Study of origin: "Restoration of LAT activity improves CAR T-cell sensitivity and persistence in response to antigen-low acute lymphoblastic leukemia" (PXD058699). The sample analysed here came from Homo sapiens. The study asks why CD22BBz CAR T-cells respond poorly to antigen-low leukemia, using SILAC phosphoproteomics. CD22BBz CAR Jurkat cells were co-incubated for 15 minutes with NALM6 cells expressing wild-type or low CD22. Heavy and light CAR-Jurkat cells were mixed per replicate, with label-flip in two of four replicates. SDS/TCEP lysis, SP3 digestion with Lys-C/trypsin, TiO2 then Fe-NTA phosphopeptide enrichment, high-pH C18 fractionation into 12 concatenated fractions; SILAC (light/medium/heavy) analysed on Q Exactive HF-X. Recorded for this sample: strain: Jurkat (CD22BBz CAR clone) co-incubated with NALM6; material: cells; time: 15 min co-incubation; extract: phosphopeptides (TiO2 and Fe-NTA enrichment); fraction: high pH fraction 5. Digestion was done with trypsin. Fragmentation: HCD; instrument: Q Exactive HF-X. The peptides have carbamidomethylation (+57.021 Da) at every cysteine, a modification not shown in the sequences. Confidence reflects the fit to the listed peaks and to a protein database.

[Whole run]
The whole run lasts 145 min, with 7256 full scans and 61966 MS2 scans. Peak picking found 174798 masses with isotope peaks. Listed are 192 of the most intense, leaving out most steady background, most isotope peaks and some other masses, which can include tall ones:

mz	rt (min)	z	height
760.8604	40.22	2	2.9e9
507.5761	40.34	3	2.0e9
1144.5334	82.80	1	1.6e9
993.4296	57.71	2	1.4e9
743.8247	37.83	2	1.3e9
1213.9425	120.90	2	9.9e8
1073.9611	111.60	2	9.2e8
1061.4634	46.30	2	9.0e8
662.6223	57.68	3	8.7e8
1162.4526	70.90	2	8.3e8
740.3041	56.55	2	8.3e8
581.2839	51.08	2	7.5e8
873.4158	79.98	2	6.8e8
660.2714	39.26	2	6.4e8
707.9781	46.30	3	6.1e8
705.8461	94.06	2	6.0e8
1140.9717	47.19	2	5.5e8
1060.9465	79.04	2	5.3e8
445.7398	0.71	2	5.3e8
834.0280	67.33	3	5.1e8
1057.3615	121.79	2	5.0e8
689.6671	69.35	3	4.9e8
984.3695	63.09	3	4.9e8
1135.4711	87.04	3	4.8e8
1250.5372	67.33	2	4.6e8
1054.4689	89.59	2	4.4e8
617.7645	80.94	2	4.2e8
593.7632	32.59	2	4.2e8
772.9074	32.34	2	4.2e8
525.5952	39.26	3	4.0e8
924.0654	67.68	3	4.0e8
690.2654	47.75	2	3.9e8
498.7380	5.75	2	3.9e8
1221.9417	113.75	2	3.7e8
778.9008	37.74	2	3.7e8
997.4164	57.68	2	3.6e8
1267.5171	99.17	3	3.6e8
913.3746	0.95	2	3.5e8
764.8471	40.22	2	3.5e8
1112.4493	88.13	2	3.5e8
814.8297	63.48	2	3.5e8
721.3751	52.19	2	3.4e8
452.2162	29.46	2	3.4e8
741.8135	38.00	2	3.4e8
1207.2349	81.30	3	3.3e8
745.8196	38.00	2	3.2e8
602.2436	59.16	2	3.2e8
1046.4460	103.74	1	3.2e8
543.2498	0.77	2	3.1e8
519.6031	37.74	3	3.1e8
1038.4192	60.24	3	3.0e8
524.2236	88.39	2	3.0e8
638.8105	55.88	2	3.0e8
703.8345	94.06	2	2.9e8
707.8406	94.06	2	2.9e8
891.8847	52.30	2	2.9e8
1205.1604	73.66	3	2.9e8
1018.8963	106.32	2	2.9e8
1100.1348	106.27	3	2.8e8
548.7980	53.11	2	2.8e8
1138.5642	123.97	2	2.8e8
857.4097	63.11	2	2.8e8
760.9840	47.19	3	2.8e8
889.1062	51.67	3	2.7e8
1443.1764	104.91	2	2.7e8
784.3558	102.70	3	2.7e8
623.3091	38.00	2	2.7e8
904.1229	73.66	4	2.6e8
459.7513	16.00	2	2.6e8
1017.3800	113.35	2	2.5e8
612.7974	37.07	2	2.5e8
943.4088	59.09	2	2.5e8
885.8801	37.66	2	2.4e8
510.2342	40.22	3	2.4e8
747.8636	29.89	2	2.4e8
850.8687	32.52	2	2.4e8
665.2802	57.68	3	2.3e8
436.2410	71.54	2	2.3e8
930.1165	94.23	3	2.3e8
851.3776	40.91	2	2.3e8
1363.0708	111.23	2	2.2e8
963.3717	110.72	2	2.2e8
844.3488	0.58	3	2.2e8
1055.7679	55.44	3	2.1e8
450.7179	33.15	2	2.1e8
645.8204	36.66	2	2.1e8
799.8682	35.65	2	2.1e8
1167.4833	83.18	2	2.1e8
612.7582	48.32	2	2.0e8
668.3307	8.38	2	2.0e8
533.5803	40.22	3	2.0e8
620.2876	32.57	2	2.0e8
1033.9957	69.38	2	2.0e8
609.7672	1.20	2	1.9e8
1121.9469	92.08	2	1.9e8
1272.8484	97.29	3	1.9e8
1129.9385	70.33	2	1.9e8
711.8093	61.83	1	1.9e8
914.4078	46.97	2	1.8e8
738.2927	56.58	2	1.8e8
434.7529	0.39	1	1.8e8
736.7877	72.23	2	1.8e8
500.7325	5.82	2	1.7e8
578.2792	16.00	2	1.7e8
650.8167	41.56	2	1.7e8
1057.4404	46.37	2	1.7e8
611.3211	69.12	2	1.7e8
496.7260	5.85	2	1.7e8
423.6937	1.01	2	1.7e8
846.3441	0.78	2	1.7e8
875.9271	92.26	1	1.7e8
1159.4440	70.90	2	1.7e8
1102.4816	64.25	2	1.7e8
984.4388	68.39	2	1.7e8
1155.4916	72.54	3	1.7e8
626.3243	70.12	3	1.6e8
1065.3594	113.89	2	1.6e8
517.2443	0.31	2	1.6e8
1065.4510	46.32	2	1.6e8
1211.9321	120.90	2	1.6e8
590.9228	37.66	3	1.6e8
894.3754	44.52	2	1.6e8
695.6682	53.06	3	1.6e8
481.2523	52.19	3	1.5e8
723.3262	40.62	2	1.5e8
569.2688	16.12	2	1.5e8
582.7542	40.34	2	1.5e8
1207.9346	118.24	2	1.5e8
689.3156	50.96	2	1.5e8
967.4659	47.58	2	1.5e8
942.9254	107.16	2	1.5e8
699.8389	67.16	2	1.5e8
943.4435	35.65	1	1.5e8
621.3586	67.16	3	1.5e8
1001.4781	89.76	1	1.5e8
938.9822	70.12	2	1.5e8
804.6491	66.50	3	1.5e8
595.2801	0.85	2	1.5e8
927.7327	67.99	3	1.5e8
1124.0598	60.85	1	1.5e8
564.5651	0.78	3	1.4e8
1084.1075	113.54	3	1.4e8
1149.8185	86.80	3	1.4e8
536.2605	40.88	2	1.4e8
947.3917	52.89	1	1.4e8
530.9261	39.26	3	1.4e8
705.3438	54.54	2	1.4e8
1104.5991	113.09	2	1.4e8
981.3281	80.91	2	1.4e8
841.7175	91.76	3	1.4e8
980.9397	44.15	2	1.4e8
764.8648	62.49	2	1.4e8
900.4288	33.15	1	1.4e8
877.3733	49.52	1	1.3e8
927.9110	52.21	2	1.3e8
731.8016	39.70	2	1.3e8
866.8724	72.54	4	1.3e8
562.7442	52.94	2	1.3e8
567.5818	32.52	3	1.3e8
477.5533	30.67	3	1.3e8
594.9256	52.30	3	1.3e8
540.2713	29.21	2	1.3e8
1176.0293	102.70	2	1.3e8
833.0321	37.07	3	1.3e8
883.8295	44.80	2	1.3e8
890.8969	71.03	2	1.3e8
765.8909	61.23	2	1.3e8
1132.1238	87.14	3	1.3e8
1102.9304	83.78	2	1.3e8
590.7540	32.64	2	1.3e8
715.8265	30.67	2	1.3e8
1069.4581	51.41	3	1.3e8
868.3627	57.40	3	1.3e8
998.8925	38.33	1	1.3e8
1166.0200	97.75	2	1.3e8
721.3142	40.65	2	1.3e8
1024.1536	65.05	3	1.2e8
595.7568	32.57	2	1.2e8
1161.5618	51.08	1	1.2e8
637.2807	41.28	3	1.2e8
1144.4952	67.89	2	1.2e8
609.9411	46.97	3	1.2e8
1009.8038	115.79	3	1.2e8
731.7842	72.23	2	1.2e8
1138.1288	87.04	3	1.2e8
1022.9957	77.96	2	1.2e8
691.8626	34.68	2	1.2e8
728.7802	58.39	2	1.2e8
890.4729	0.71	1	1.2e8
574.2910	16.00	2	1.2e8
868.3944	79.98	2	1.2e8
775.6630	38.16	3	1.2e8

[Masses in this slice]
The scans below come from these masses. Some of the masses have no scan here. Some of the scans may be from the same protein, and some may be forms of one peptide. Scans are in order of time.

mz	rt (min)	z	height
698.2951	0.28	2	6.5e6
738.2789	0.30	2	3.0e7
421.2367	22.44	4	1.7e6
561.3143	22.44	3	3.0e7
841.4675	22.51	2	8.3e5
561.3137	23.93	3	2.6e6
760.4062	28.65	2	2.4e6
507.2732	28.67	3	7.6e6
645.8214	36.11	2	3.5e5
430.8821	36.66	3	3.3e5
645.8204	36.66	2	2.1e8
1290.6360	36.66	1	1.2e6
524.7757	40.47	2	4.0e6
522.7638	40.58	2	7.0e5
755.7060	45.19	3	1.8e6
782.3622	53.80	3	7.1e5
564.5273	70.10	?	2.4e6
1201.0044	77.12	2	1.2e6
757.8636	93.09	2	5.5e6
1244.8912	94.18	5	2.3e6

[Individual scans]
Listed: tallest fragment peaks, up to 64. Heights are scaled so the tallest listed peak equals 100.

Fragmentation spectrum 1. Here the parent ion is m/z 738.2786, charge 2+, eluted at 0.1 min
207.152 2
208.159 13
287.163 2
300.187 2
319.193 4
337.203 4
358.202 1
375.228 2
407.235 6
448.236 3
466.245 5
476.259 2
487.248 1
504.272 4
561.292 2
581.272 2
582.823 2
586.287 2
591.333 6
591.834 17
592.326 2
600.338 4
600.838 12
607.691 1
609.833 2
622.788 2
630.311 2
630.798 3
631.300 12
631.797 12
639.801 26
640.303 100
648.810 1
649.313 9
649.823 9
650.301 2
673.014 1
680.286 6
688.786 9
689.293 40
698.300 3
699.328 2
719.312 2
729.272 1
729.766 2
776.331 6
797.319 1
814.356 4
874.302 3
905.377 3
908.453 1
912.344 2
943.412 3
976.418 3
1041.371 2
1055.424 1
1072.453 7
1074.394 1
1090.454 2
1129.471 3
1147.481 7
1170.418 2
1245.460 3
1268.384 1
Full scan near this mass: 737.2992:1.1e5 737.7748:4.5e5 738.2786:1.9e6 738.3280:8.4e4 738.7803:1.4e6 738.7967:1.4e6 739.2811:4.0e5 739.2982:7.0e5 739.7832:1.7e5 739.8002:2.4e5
Proposed peptide: K(+4)GNAEGS(ph)S(ph)DEEGK(+4), confident, 99%
Source protein: Hepatoma-derived growth factor (HDGF, P51858)
Peak annotations: 689.293 p-H3PO4^2+ | 208.159 y2 | 466.245 y4 | 504.272 b5 | 337.203 y3 | 319.193 y3-H2O | 1245.460 y12-H3PO4 | 448.236 y4-H2O | 581.272 y5 | 1170.418 b11-H3PO4 | 375.228 b4 | 630.311 b7-H3PO4 | 287.163 b3-NH3 | 729.766 p-NH3^2+ | 561.292 b6 | 912.344 b9-H3PO4 | 729.272 p-H2O^2+ | 487.248 b5-NH3 | 1074.394 y10-H3PO4 | 358.202 b4-NH3 | 797.319 b8-H3PO4

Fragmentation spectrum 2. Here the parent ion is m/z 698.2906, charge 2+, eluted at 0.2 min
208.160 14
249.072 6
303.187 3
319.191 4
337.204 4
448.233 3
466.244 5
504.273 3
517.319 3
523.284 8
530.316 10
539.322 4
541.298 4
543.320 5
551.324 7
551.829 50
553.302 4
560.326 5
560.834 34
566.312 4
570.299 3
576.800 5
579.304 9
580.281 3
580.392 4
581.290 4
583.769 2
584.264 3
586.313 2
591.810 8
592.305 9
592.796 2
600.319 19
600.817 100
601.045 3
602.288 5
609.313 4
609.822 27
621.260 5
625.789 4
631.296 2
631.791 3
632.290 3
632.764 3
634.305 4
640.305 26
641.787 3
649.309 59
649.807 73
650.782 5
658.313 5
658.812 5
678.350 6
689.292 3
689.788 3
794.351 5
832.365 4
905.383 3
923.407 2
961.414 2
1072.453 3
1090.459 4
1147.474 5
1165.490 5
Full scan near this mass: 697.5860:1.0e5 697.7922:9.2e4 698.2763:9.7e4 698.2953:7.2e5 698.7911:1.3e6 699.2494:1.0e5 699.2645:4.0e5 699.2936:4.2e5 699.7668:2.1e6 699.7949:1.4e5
Relative to scan 1, the neutral mass is about 79.98 Da lighter. Recurring here: scan 1's b5, y2, y3 and y4.
Proposed peptide: K(+4)GNAEGSS(ph)DEEGK(+4), leaning, 70% or K(+4)GNAEGS(ph)SDEEGK(+4), doubtful, 20%
Too few site-determining ions to place the modification firmly.
Source protein: Hepatoma-derived growth factor (HDGF, P51858)
Peak annotations for the first candidate: 649.807 p-H3PO4^2+ iso1 | 649.309 p-H3PO4^2+ | 208.160 y2 | 794.351 y8-H3PO4 | 1165.490 y12-H3PO4 | 1147.474 b12-H3PO4 | 466.244 y4 | 1090.459 b11-H3PO4 | 319.191 y3-H2O | 337.204 y3 | 832.365 b9-H3PO4 | 448.233 y4-H2O | 504.273 b5 | 689.788 p-NH3^2+ | 689.292 p-H2O^2+ | 961.414 b10-H3PO4 | 631.296 b7-NH3 | 923.407 y9-H3PO4

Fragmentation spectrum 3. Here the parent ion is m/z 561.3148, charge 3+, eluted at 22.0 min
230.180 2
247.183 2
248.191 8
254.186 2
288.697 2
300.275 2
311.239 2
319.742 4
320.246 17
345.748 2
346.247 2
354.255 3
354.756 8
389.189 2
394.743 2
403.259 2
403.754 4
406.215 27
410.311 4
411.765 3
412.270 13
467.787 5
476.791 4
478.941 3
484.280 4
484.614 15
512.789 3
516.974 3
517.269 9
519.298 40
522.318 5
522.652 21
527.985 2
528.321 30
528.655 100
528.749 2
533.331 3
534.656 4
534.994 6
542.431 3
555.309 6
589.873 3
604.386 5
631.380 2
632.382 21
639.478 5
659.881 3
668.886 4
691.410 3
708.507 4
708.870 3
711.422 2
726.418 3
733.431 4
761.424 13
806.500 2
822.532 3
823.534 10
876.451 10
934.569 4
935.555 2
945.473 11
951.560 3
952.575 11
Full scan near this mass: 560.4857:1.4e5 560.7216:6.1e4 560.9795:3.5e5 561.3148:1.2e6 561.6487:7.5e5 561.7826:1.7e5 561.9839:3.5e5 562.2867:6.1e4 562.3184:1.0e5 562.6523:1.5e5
Proposed peptide: R(+6)AGDLLEDS(ph)PK(+4)R(+6)PK(+4), confident, 99%
Source protein: Hepatoma-derived growth factor (HDGF, P51858)
Peak annotations: 528.655 p-H3PO4^3+ | 519.298 b5 | 406.215 b4 | 632.382 b6 | 320.246 y5^2+ | 412.270 y7-H3PO4^2+ | 761.424 b7 | 945.473 b9-H3PO4 | 952.575 y8-H3PO4 | 823.534 y7-H3PO4 | 876.451 b8 | 517.269 y8-NH3^2+ | 354.756 y6-H3PO4^2+ | 248.191 y2 | 555.309 p-H2O^3+ | 604.386 a6 | 639.478 y5 | 708.507 y6-H3PO4 | 733.431 a7 | 410.311 y3 | 668.886 b12-H3PO4^2+ | 476.791 y8-H3PO4^2+ | 589.873 y10-H3PO4^2+ | 533.331 y9-H3PO4^2+ | 542.431 y4 | 708.870 b12-H2O^2+ | 230.180 y2-H2O | 711.422 y13-H3PO4^2+ | 394.743 y6-H2O^2+ | 389.189 b4-NH3

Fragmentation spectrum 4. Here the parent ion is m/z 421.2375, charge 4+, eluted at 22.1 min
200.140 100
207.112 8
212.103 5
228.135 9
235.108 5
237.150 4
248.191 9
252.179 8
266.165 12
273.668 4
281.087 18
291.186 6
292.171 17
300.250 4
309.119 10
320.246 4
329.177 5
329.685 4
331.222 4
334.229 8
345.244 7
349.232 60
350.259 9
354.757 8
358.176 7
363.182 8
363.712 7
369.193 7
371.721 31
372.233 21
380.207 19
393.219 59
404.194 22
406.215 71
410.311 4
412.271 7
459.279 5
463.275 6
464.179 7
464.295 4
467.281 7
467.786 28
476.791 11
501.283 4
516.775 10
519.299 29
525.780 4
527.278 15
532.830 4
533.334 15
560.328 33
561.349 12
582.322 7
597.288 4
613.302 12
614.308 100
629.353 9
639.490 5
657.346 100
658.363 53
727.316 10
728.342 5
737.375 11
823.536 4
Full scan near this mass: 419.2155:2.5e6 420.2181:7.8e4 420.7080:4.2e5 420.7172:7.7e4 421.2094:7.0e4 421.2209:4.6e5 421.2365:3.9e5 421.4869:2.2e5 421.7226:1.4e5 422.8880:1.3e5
Same neutral mass as scan 3, at another charge and at about the same time. The peaks in common include scan 3's b4, b5, y2, y3, y5 and y5^2+.
Proposed peptide: R(+6)AGDLLEDS(ph)PK(+4)R(+6)PK(+4), confident, 99%
Source protein: Hepatoma-derived growth factor (HDGF, P51858)
Peak annotations: 406.215 b4 | 519.299 b5 | 533.334 y9-H3PO4^2+ | 476.791 y8-H3PO4^2+ | 516.775 y8-H2O^2+ | 248.191 y2 | 354.757 y6-H3PO4^2+ | 412.271 y7-H3PO4^2+ | 582.322 y9^2+ | 291.186 b3 | 639.490 y5 | 320.246 y5^2+ | 410.311 y3 | 823.536 y7-H3PO4 | 525.780 y8^2+ | 501.283 b5-H2O

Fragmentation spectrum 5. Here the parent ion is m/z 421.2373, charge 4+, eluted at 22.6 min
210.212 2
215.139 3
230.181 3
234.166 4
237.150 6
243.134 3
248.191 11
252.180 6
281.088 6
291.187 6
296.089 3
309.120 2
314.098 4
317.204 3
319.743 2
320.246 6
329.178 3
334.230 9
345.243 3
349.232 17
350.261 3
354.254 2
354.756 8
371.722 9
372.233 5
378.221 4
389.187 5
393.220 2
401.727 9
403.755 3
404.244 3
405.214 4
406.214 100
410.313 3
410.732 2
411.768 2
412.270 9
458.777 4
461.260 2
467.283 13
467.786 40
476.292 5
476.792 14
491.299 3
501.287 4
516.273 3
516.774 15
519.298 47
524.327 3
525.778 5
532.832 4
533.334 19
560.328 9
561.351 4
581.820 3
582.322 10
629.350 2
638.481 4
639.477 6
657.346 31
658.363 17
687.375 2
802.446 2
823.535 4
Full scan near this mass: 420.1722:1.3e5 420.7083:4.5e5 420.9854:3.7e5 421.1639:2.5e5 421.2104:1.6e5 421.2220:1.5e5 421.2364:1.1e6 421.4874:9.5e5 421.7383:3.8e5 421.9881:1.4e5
The same precursor as scan 4 and at about the same time. Recurring here: scan 4's b3, b4, b5, y2, y3, y5^2+, y8^2+ and y9^2+.
Proposed peptide: R(+6)AGDLLEDS(ph)PK(+4)R(+6)PK(+4), confident, 99%
Source protein: Hepatoma-derived growth factor (HDGF, P51858)
Peak annotations: 406.214 b4 | 519.298 b5 | 533.334 y9-H3PO4^2+ | 516.774 y8-H2O^2+ | 476.792 y8-H3PO4^2+ | 248.191 y2 | 582.322 y9^2+ | 412.270 y7-H3PO4^2+ | 354.756 y6-H3PO4^2+ | 291.187 b3 | 320.246 y5^2+ | 389.187 b4-NH3 | 525.778 y8^2+ | 378.221 a4 | 501.287 b5-H2O | 823.535 y7-H3PO4 | 234.166 b2 | 410.313 y3 | 230.181 y2-H2O | 243.134 int LE | 215.139 int LE-CO | 687.375 y11-H2O^2+ | 461.260 y7^2+

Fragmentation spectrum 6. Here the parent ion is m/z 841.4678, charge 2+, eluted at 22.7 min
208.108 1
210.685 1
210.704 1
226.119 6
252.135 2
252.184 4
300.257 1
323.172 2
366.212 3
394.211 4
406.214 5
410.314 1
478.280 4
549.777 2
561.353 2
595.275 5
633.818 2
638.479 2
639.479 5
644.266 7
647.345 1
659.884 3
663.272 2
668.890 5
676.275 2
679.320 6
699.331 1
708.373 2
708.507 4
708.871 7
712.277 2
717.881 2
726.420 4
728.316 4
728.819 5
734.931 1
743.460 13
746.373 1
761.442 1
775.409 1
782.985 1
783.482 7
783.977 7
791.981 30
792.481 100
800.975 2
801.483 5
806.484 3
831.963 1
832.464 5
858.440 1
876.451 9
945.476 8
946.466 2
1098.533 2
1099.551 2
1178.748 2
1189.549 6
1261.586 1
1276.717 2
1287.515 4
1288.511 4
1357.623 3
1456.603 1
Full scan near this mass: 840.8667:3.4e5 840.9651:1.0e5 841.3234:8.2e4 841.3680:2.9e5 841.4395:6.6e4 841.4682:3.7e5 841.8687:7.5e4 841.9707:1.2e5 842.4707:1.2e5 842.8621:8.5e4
Same neutral mass as scan 4, in a different charge state. Recurring here: scan 4's b4, y3 and y5.
Proposed peptide: R(+6)AGDLLEDS(ph)PK(+4)R(+6)PK(+4), leaning, 65% or something else, doubtful, 35%
Source protein: Hepatoma-derived growth factor (HDGF, P51858), if the peptide is right
Peak annotations: 792.481 p-H3PO4^2+ | 876.451 b8 | 945.476 b9-H3PO4 | 708.871 b12-H2O^2+ | 406.214 b4 | 639.479 y5 | 668.890 b12-H3PO4^2+ | 832.464 p-H2O^2+ | 708.507 y6-H3PO4 | 806.484 y6 | 717.881 b12^2+ | 1178.748 y10-H3PO4 | 1276.717 y10 | 858.440 b8-H2O | 410.314 y3

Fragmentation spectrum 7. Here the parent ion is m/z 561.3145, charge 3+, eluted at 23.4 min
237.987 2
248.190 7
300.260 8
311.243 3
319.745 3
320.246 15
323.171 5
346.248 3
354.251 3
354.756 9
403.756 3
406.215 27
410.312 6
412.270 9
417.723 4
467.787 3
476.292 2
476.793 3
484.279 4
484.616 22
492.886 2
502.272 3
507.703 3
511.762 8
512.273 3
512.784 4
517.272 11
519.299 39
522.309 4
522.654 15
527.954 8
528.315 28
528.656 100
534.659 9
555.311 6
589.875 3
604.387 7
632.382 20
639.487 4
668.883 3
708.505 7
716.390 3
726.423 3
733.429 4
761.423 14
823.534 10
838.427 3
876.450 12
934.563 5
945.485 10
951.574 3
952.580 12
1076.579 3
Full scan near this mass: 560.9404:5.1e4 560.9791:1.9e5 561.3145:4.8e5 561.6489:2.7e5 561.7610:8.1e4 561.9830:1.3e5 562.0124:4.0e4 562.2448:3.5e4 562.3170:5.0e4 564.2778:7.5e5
Same neutral mass as scan 4, in a different charge state. The peaks in common include that scan's b4, b5, y2, y3, y5 and y5^2+.
Proposed peptide: R(+6)AGDLLEDS(ph)PK(+4)R(+6)PK(+4), confident, 99%
Source protein: Hepatoma-derived growth factor (HDGF, P51858)
Peak annotations: 528.656 p-H3PO4^3+ | 519.299 b5 | 406.215 b4 | 632.382 b6 | 320.246 y5^2+ | 761.423 b7 | 952.580 y8-H3PO4 | 876.450 b8 | 823.534 y7-H3PO4 | 412.270 y7-H3PO4^2+ | 354.756 y6-H3PO4^2+ | 248.190 y2 | 604.387 a6 | 708.505 y6-H3PO4 | 555.311 p-H2O^3+ | 410.312 y3 | 639.487 y5 | 733.429 a7 | 668.883 b12-H3PO4^2+ | 476.793 y8-H3PO4^2+ | 589.875 y10-H3PO4^2+ | 502.272 b5-NH3

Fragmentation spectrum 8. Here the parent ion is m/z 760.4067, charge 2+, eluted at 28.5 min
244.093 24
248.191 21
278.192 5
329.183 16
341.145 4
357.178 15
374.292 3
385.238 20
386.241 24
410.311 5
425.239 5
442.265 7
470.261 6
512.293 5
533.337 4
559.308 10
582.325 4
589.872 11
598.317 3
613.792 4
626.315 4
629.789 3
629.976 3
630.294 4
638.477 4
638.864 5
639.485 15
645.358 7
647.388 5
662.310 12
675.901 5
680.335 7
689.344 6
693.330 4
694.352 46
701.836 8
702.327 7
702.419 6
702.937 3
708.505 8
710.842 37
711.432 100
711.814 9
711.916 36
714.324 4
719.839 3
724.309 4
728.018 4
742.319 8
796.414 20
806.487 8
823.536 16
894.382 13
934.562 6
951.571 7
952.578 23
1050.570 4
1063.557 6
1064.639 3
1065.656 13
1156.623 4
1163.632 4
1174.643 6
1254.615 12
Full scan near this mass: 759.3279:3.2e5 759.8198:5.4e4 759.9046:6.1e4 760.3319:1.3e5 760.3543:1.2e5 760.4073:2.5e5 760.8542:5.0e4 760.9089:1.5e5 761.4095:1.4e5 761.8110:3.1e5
Relative to scan 5, this peptide measures about 162.12 Da lighter. Recurring here: scan 5's y2, y3 and y9^2+. Moved by the same mass: scan 5's b4 to 244.093 (b3 here), b5 to 357.178 (b4 here).
Proposed peptide: AGDLLEDS(ph)PK(+4)R(+6)PK(+4), confident, 99%
Source protein: Hepatoma-derived growth factor (HDGF, P51858)
Peak annotations: 244.093 b3 | 952.578 y8-H3PO4 | 248.191 y2 | 823.536 y7-H3PO4 | 329.183 a4 | 357.178 b4 | 639.485 y5 | 1065.656 y9-H3PO4 | 1254.615 b11-H2O | 589.872 y10-H3PO4^2+ | 806.487 y6 | 708.505 y6-H3PO4 | 442.265 a5 | 470.261 b5 | 1174.643 b11-H3PO4 | 410.311 y3 | 638.864 y10^2+ | 647.388 y11-H3PO4^2+ | 675.901 y12-H3PO4^2+ | 533.337 y9-H3PO4^2+ | 1163.632 y9 | 582.325 y9^2+ | 714.324 b7

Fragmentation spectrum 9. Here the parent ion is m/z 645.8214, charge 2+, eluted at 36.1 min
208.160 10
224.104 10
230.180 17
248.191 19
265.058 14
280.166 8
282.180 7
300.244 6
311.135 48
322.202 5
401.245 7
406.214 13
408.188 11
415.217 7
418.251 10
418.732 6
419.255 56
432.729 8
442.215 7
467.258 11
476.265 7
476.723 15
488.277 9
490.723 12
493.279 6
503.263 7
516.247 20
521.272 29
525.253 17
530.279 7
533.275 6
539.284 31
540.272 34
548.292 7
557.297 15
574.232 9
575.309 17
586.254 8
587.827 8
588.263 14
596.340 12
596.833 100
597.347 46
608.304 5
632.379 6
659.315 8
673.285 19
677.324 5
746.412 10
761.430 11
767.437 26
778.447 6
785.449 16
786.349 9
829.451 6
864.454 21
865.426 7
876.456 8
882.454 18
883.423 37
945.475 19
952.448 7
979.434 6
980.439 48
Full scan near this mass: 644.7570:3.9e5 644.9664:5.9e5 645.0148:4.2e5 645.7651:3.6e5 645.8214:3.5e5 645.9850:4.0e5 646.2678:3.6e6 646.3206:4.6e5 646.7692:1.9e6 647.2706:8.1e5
Compared with scan 7, this peptide measures about 391.29 Da lighter. Recurring here: that scan's b4, b6, b7, b8 and y2.
Proposed peptide: R(+6)AGDLLEDS(ph)PK(+4), leaning, 70% or something else, doubtful, 30%
Source protein: Hepatoma-derived growth factor (HDGF, P51858), if the peptide is right
Peak annotations: 596.833 p-H3PO4^2+ | 248.191 y2 | 945.475 b9-H3PO4 | 230.180 y2-H2O | 406.214 b4 | 761.430 b7 | 876.456 b8 | 632.379 b6

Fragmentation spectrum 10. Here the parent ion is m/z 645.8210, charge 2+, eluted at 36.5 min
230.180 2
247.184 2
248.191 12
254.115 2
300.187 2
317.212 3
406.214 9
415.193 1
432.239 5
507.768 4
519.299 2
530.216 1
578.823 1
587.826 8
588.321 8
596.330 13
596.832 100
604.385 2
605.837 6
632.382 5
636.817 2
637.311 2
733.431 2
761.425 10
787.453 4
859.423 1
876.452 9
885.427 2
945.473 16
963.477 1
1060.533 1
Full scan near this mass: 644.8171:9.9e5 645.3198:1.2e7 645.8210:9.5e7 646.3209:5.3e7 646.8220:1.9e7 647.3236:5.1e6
Against scan 5, the neutral mass is about 391.29 Da lighter. Shared peaks include scan 5's b4, b5 and y2.
Proposed peptide: R(+6)AGDLLEDS(ph)PK(+4), confident, 99%
Source protein: Hepatoma-derived growth factor (HDGF, P51858)
Peak annotations: 596.832 p-H3PO4^2+ | 945.473 b9-H3PO4 | 248.191 y2 | 761.425 b7 | 406.214 b4 | 876.452 b8 | 432.239 y4-H3PO4 | 632.382 b6 | 787.453 y7-H3PO4 | 317.212 y3-H3PO4 | 637.311 p-NH3^2+ | 230.180 y2-H2O | 519.299 b5 | 733.431 a7 | 885.427 y7 | 636.817 p-H2O^2+ | 604.385 a6 | 415.193 y3 | 530.216 y4 | 859.423 b8-NH3

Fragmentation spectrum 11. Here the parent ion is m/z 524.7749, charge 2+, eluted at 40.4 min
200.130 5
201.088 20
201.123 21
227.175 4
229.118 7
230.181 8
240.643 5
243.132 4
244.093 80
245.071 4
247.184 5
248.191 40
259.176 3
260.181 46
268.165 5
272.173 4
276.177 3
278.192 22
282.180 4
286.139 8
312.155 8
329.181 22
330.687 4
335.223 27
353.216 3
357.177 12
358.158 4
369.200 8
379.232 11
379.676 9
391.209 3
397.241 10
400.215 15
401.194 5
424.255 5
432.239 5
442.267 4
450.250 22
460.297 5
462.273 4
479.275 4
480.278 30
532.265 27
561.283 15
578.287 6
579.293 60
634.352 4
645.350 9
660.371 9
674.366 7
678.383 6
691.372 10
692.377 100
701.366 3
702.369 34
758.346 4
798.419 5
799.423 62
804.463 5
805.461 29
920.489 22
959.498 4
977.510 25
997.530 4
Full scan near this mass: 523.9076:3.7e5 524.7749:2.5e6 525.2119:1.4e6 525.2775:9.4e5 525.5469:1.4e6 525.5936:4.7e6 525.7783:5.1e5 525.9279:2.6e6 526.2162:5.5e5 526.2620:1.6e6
Relative to scan 8, the neutral mass is about 471.26 Da lighter. The peaks in common include scan 8's b3, b4 and y2. Moved by the same mass: scan 8's y6 to 335.223 (y3 here), y9 to 692.377 (y6 here).
Proposed peptide: AGDLLEDSPK(+4), confident, 99%
Source protein: Hepatoma-derived growth factor (HDGF, P51858)
Peak annotations: 692.377 y6 | 244.093 b3 | 579.293 y5 | 248.191 y2 | 805.461 y7 | 335.223 y3 | 977.510 y9 | 920.489 y8 | 329.181 a4 | 450.250 y4 | 201.123 int DL-CO | 561.283 y5-H2O | 357.177 b4 | 230.181 y2-H2O | 286.139 int GDL | 229.118 int DL | 674.366 y6-H2O | 432.239 y4-H2O | 959.498 y9-H2O | 243.132 int LE | 227.175 int LL

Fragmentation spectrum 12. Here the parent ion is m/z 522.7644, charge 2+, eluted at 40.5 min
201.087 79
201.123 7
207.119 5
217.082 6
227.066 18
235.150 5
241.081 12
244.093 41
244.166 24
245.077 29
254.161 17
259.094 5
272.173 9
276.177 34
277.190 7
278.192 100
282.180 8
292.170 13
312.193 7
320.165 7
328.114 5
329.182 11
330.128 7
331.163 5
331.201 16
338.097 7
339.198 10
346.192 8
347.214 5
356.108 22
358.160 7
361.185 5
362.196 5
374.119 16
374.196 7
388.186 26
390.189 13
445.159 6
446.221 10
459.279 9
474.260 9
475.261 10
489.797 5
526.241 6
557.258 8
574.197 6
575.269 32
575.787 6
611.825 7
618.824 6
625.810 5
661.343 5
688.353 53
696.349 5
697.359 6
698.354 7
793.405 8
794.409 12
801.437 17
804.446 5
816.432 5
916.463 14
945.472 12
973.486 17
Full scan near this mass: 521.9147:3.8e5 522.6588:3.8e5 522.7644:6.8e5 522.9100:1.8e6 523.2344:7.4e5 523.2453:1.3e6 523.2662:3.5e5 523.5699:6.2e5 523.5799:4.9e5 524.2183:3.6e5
Relative to scan 11, the neutral mass is about 4.02 Da lighter. The peaks in common include that scan's b3. Moved by the same mass: that scan's y2 to 244.166, y3 to 331.201, y4 to 446.221, y5 to 575.269, y6 to 688.353.
Proposed peptide: AGDLLEDSPK, confident, 99%
Source protein: Hepatoma-derived growth factor (HDGF, P51858)
Peak annotations: 688.353 y6 | 244.093 b3 | 575.269 y5 | 244.166 y2 | 973.486 y9 | 801.437 y7 | 331.201 y3 | 916.463 y8 | 446.221 y4 | 557.258 y5-H2O | 358.160 int LED

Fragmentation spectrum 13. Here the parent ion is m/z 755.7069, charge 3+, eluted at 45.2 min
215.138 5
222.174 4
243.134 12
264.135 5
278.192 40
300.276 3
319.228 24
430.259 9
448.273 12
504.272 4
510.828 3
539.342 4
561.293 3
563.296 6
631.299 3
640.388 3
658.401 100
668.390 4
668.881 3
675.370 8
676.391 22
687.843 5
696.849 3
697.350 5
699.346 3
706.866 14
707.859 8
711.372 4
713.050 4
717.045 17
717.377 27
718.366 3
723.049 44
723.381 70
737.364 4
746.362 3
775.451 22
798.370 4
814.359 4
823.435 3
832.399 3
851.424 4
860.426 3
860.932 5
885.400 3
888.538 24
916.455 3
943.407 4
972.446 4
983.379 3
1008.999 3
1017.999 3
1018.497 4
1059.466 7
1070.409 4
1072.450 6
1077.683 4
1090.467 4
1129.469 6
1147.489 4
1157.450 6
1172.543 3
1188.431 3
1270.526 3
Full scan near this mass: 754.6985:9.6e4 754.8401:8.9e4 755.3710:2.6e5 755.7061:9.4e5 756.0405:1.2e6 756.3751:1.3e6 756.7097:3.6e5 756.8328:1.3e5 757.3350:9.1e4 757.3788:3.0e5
Proposed peptide: K(+4)GNAEGSS(ph)DEEGK(+4)LVIDEPAK(+4), leaning, 80% or K(+4)GNAEGS(ph)SDEEGK(+4)LVIDEPAK(+4), doubtful, 20%
Too few site-determining ions to place the modification firmly.
Source protein: Hepatoma-derived growth factor (HDGF, P51858)
Peak annotations for the first candidate: 723.381 p-H3PO4^3+ iso1 | 723.049 p-H3PO4^3+ | 717.377 y13-NH3^2+ | 888.538 y8 | 319.228 y3 | 676.391 y6 | 775.451 y7 | 448.273 y4 | 430.259 y4-H2O | 563.296 y5 | 860.932 b17-H3PO4^2+ iso1 | 1147.489 b12-H3PO4 | 1077.683 y10 | 668.390 y12^2+ | 504.272 b5 | 1090.467 b11-H3PO4 | 972.446 y18-H2O^2+ | 222.174 y2 | 1018.497 y20-H3PO4^2+ iso1 | 539.342 y10^2+ | 1008.999 b20-H3PO4^2+ | 631.299 b7-NH3 | 860.426 b17-H3PO4^2+ | 1188.431 b11 | 696.849 b14-H3PO4^2+ | 561.293 b6 | 510.828 y9^2+ | 1017.999 y20-H3PO4^2+

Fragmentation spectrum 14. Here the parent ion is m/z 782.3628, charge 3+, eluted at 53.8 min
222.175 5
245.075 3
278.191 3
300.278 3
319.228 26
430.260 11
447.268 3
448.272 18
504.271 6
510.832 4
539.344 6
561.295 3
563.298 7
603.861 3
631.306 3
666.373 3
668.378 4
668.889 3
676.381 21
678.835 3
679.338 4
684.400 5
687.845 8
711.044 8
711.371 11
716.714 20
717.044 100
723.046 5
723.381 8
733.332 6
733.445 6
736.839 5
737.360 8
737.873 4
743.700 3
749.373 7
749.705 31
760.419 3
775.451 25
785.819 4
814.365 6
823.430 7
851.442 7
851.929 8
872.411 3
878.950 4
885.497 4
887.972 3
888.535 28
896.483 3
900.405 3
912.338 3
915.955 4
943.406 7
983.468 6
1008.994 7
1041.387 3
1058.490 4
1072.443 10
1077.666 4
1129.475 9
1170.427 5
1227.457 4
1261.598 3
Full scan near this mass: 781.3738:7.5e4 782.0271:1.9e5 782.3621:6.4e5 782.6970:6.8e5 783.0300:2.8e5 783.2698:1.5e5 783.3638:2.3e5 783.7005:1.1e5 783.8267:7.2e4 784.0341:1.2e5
Proposed peptide: K(+4)GNAEGS(ph)S(ph)DEEGK(+4)LVIDEPAK(+4), confident, 99%
Source protein: Hepatoma-derived growth factor (HDGF, P51858)
Peak annotations: 749.705 p-H3PO4^3+ | 888.535 y8 | 319.228 y3 | 775.451 y7 | 676.381 y6 | 448.272 y4 | 430.260 y4-H2O | 563.298 y5 | 539.344 y10^2+ | 504.271 b5 | 1170.427 b11-H3PO4 | 222.175 y2 | 785.819 b14^2+ | 668.378 y12^2+ | 510.832 y9^2+ | 1227.457 b12-H3PO4 | 872.411 y16-H3PO4^2+ | 912.338 b9-H3PO4 | 1041.387 b10-H3PO4 | 561.295 b6 | 245.075 int DE | 603.861 y11^2+

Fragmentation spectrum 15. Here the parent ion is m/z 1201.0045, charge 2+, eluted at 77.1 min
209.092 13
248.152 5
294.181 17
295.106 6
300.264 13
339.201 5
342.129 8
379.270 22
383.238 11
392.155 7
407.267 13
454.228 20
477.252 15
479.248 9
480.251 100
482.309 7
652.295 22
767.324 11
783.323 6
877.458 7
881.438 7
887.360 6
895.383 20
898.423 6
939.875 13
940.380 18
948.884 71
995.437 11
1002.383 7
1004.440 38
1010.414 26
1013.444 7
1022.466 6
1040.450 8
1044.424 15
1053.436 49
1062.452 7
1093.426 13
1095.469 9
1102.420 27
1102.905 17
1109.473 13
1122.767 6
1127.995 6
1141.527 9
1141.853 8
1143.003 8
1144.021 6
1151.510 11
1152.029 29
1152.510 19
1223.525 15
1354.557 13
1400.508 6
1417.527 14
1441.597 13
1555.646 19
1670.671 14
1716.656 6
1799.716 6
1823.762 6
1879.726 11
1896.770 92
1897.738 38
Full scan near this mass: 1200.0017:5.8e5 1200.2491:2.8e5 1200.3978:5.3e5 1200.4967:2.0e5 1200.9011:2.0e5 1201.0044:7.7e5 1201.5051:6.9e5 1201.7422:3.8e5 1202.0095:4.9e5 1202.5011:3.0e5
Proposed peptide: LT(ph)PLPEDNSMNVDQDGDPSDR(+6), confident, 99%
Source protein: DNA-dependent protein kinase catalytic subunit (PRKDC, P78527)
Peak annotations: 480.251 y4 | 1896.770 y17 | 948.884 y17^2+ | 1152.029 p-H3PO4^2+ | 1010.414 y9 | 652.295 y6 | 895.383 y8 | 1555.646 y14 | 940.380 y17-NH3^2+ | 294.181 b3-H3PO4 | 1223.525 y11 | 1670.671 y15 | 407.267 b4-H3PO4 | 939.875 y17-H2O^2+ | 1441.597 y13 | 1109.473 y10 | 1354.557 y12 | 767.324 y7 | 1879.726 y17-NH3 | 1095.469 y20-H3PO4^2+ | 342.129 int PED | 392.155 b3 | 295.106 b2 | 1799.716 y16 | 1823.762 b17-H3PO4

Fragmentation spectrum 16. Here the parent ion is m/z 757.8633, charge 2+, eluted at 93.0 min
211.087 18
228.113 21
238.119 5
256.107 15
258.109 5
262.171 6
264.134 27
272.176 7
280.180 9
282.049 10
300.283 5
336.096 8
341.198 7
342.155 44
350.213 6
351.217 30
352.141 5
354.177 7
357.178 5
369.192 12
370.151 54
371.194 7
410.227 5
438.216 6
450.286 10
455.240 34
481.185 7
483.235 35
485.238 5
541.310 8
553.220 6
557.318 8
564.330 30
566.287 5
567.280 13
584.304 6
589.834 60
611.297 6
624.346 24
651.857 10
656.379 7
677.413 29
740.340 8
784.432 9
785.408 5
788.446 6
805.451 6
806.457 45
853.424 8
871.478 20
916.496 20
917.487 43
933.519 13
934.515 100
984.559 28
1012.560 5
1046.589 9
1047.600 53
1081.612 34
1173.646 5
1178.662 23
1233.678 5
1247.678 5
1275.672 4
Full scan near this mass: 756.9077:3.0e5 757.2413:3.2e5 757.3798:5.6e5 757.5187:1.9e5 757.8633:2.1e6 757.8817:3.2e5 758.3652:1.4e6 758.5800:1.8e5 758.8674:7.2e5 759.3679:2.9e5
Proposed peptide: GGS(ph)WIQEINVAEK(+4), confident, 99%
Source protein: DNA-dependent protein kinase catalytic subunit (PRKDC, P78527)
Peak annotations: 934.515 y8 | 370.151 b4-H3PO4 | 1047.600 y9 | 806.457 y7 | 917.487 y8-NH3 | 483.235 b5-H3PO4 | 351.217 y3 | 564.330 y5 | 677.413 y6 | 916.496 y8-H2O | 450.286 y4 | 651.857 y11-H3PO4^2+ | 282.049 b3 | 280.180 y2 | 740.340 b7-H3PO4 | 853.424 b8-H3PO4 | 371.194 int IQE | 262.171 y2-H2O | 611.297 b6-H3PO4 | 788.446 y7-H2O | 357.178 int EIN | 1233.678 y10 | 485.238 int QEIN | 258.109 int QE

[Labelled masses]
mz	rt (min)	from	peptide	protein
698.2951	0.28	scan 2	K(+4)GNAEGSS(ph)DEEGK(+4) (site uncertain)	HDGF
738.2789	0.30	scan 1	K(+4)GNAEGS(ph)S(ph)DEEGK(+4)	HDGF
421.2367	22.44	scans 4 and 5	R(+6)AGDLLEDS(ph)PK(+4)R(+6)PK(+4)	HDGF
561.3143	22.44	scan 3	R(+6)AGDLLEDS(ph)PK(+4)R(+6)PK(+4)	HDGF
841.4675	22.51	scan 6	R(+6)AGDLLEDS(ph)PK(+4)R(+6)PK(+4) (uncertain)	HDGF, if the peptide is right
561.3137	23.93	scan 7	R(+6)AGDLLEDS(ph)PK(+4)R(+6)PK(+4)	HDGF
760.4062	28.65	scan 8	AGDLLEDS(ph)PK(+4)R(+6)PK(+4)	HDGF
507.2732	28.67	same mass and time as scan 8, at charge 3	AGDLLEDS(ph)PK(+4)R(+6)PK(+4)	HDGF
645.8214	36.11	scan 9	R(+6)AGDLLEDS(ph)PK(+4) (uncertain)	HDGF, if the peptide is right
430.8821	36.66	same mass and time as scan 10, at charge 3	R(+6)AGDLLEDS(ph)PK(+4)	HDGF
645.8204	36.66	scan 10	R(+6)AGDLLEDS(ph)PK(+4)	HDGF
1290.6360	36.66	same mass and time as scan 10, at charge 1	R(+6)AGDLLEDS(ph)PK(+4)	HDGF
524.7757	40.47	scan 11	AGDLLEDSPK(+4)	HDGF
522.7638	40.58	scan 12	AGDLLEDSPK	HDGF
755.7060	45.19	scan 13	K(+4)GNAEGSS(ph)DEEGK(+4)LVIDEPAK(+4) (site uncertain)	HDGF
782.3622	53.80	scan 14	K(+4)GNAEGS(ph)S(ph)DEEGK(+4)LVIDEPAK(+4)	HDGF
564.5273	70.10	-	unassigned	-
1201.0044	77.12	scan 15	LT(ph)PLPEDNSMNVDQDGDPSDR(+6)	PRKDC
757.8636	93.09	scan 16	GGS(ph)WIQEINVAEK(+4)	PRKDC
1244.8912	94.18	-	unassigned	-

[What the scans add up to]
- Scans 1, 2, 3, 4, 5, 7, 8, 10, 11, 12, 13 and 14: 6 peptides of Hepatoma-derived growth factor (HDGF, P51858). These scans cover residues 126-146 and 157-170 of its 240 residues. Scans 6 and 9 may belong here too.
- Scans 15 and 16: 2 peptides of DNA-dependent protein kinase catalytic subunit (PRKDC, P78527). These scans cover residues 3197-3217 and 4024-4036 of its 4128 residues.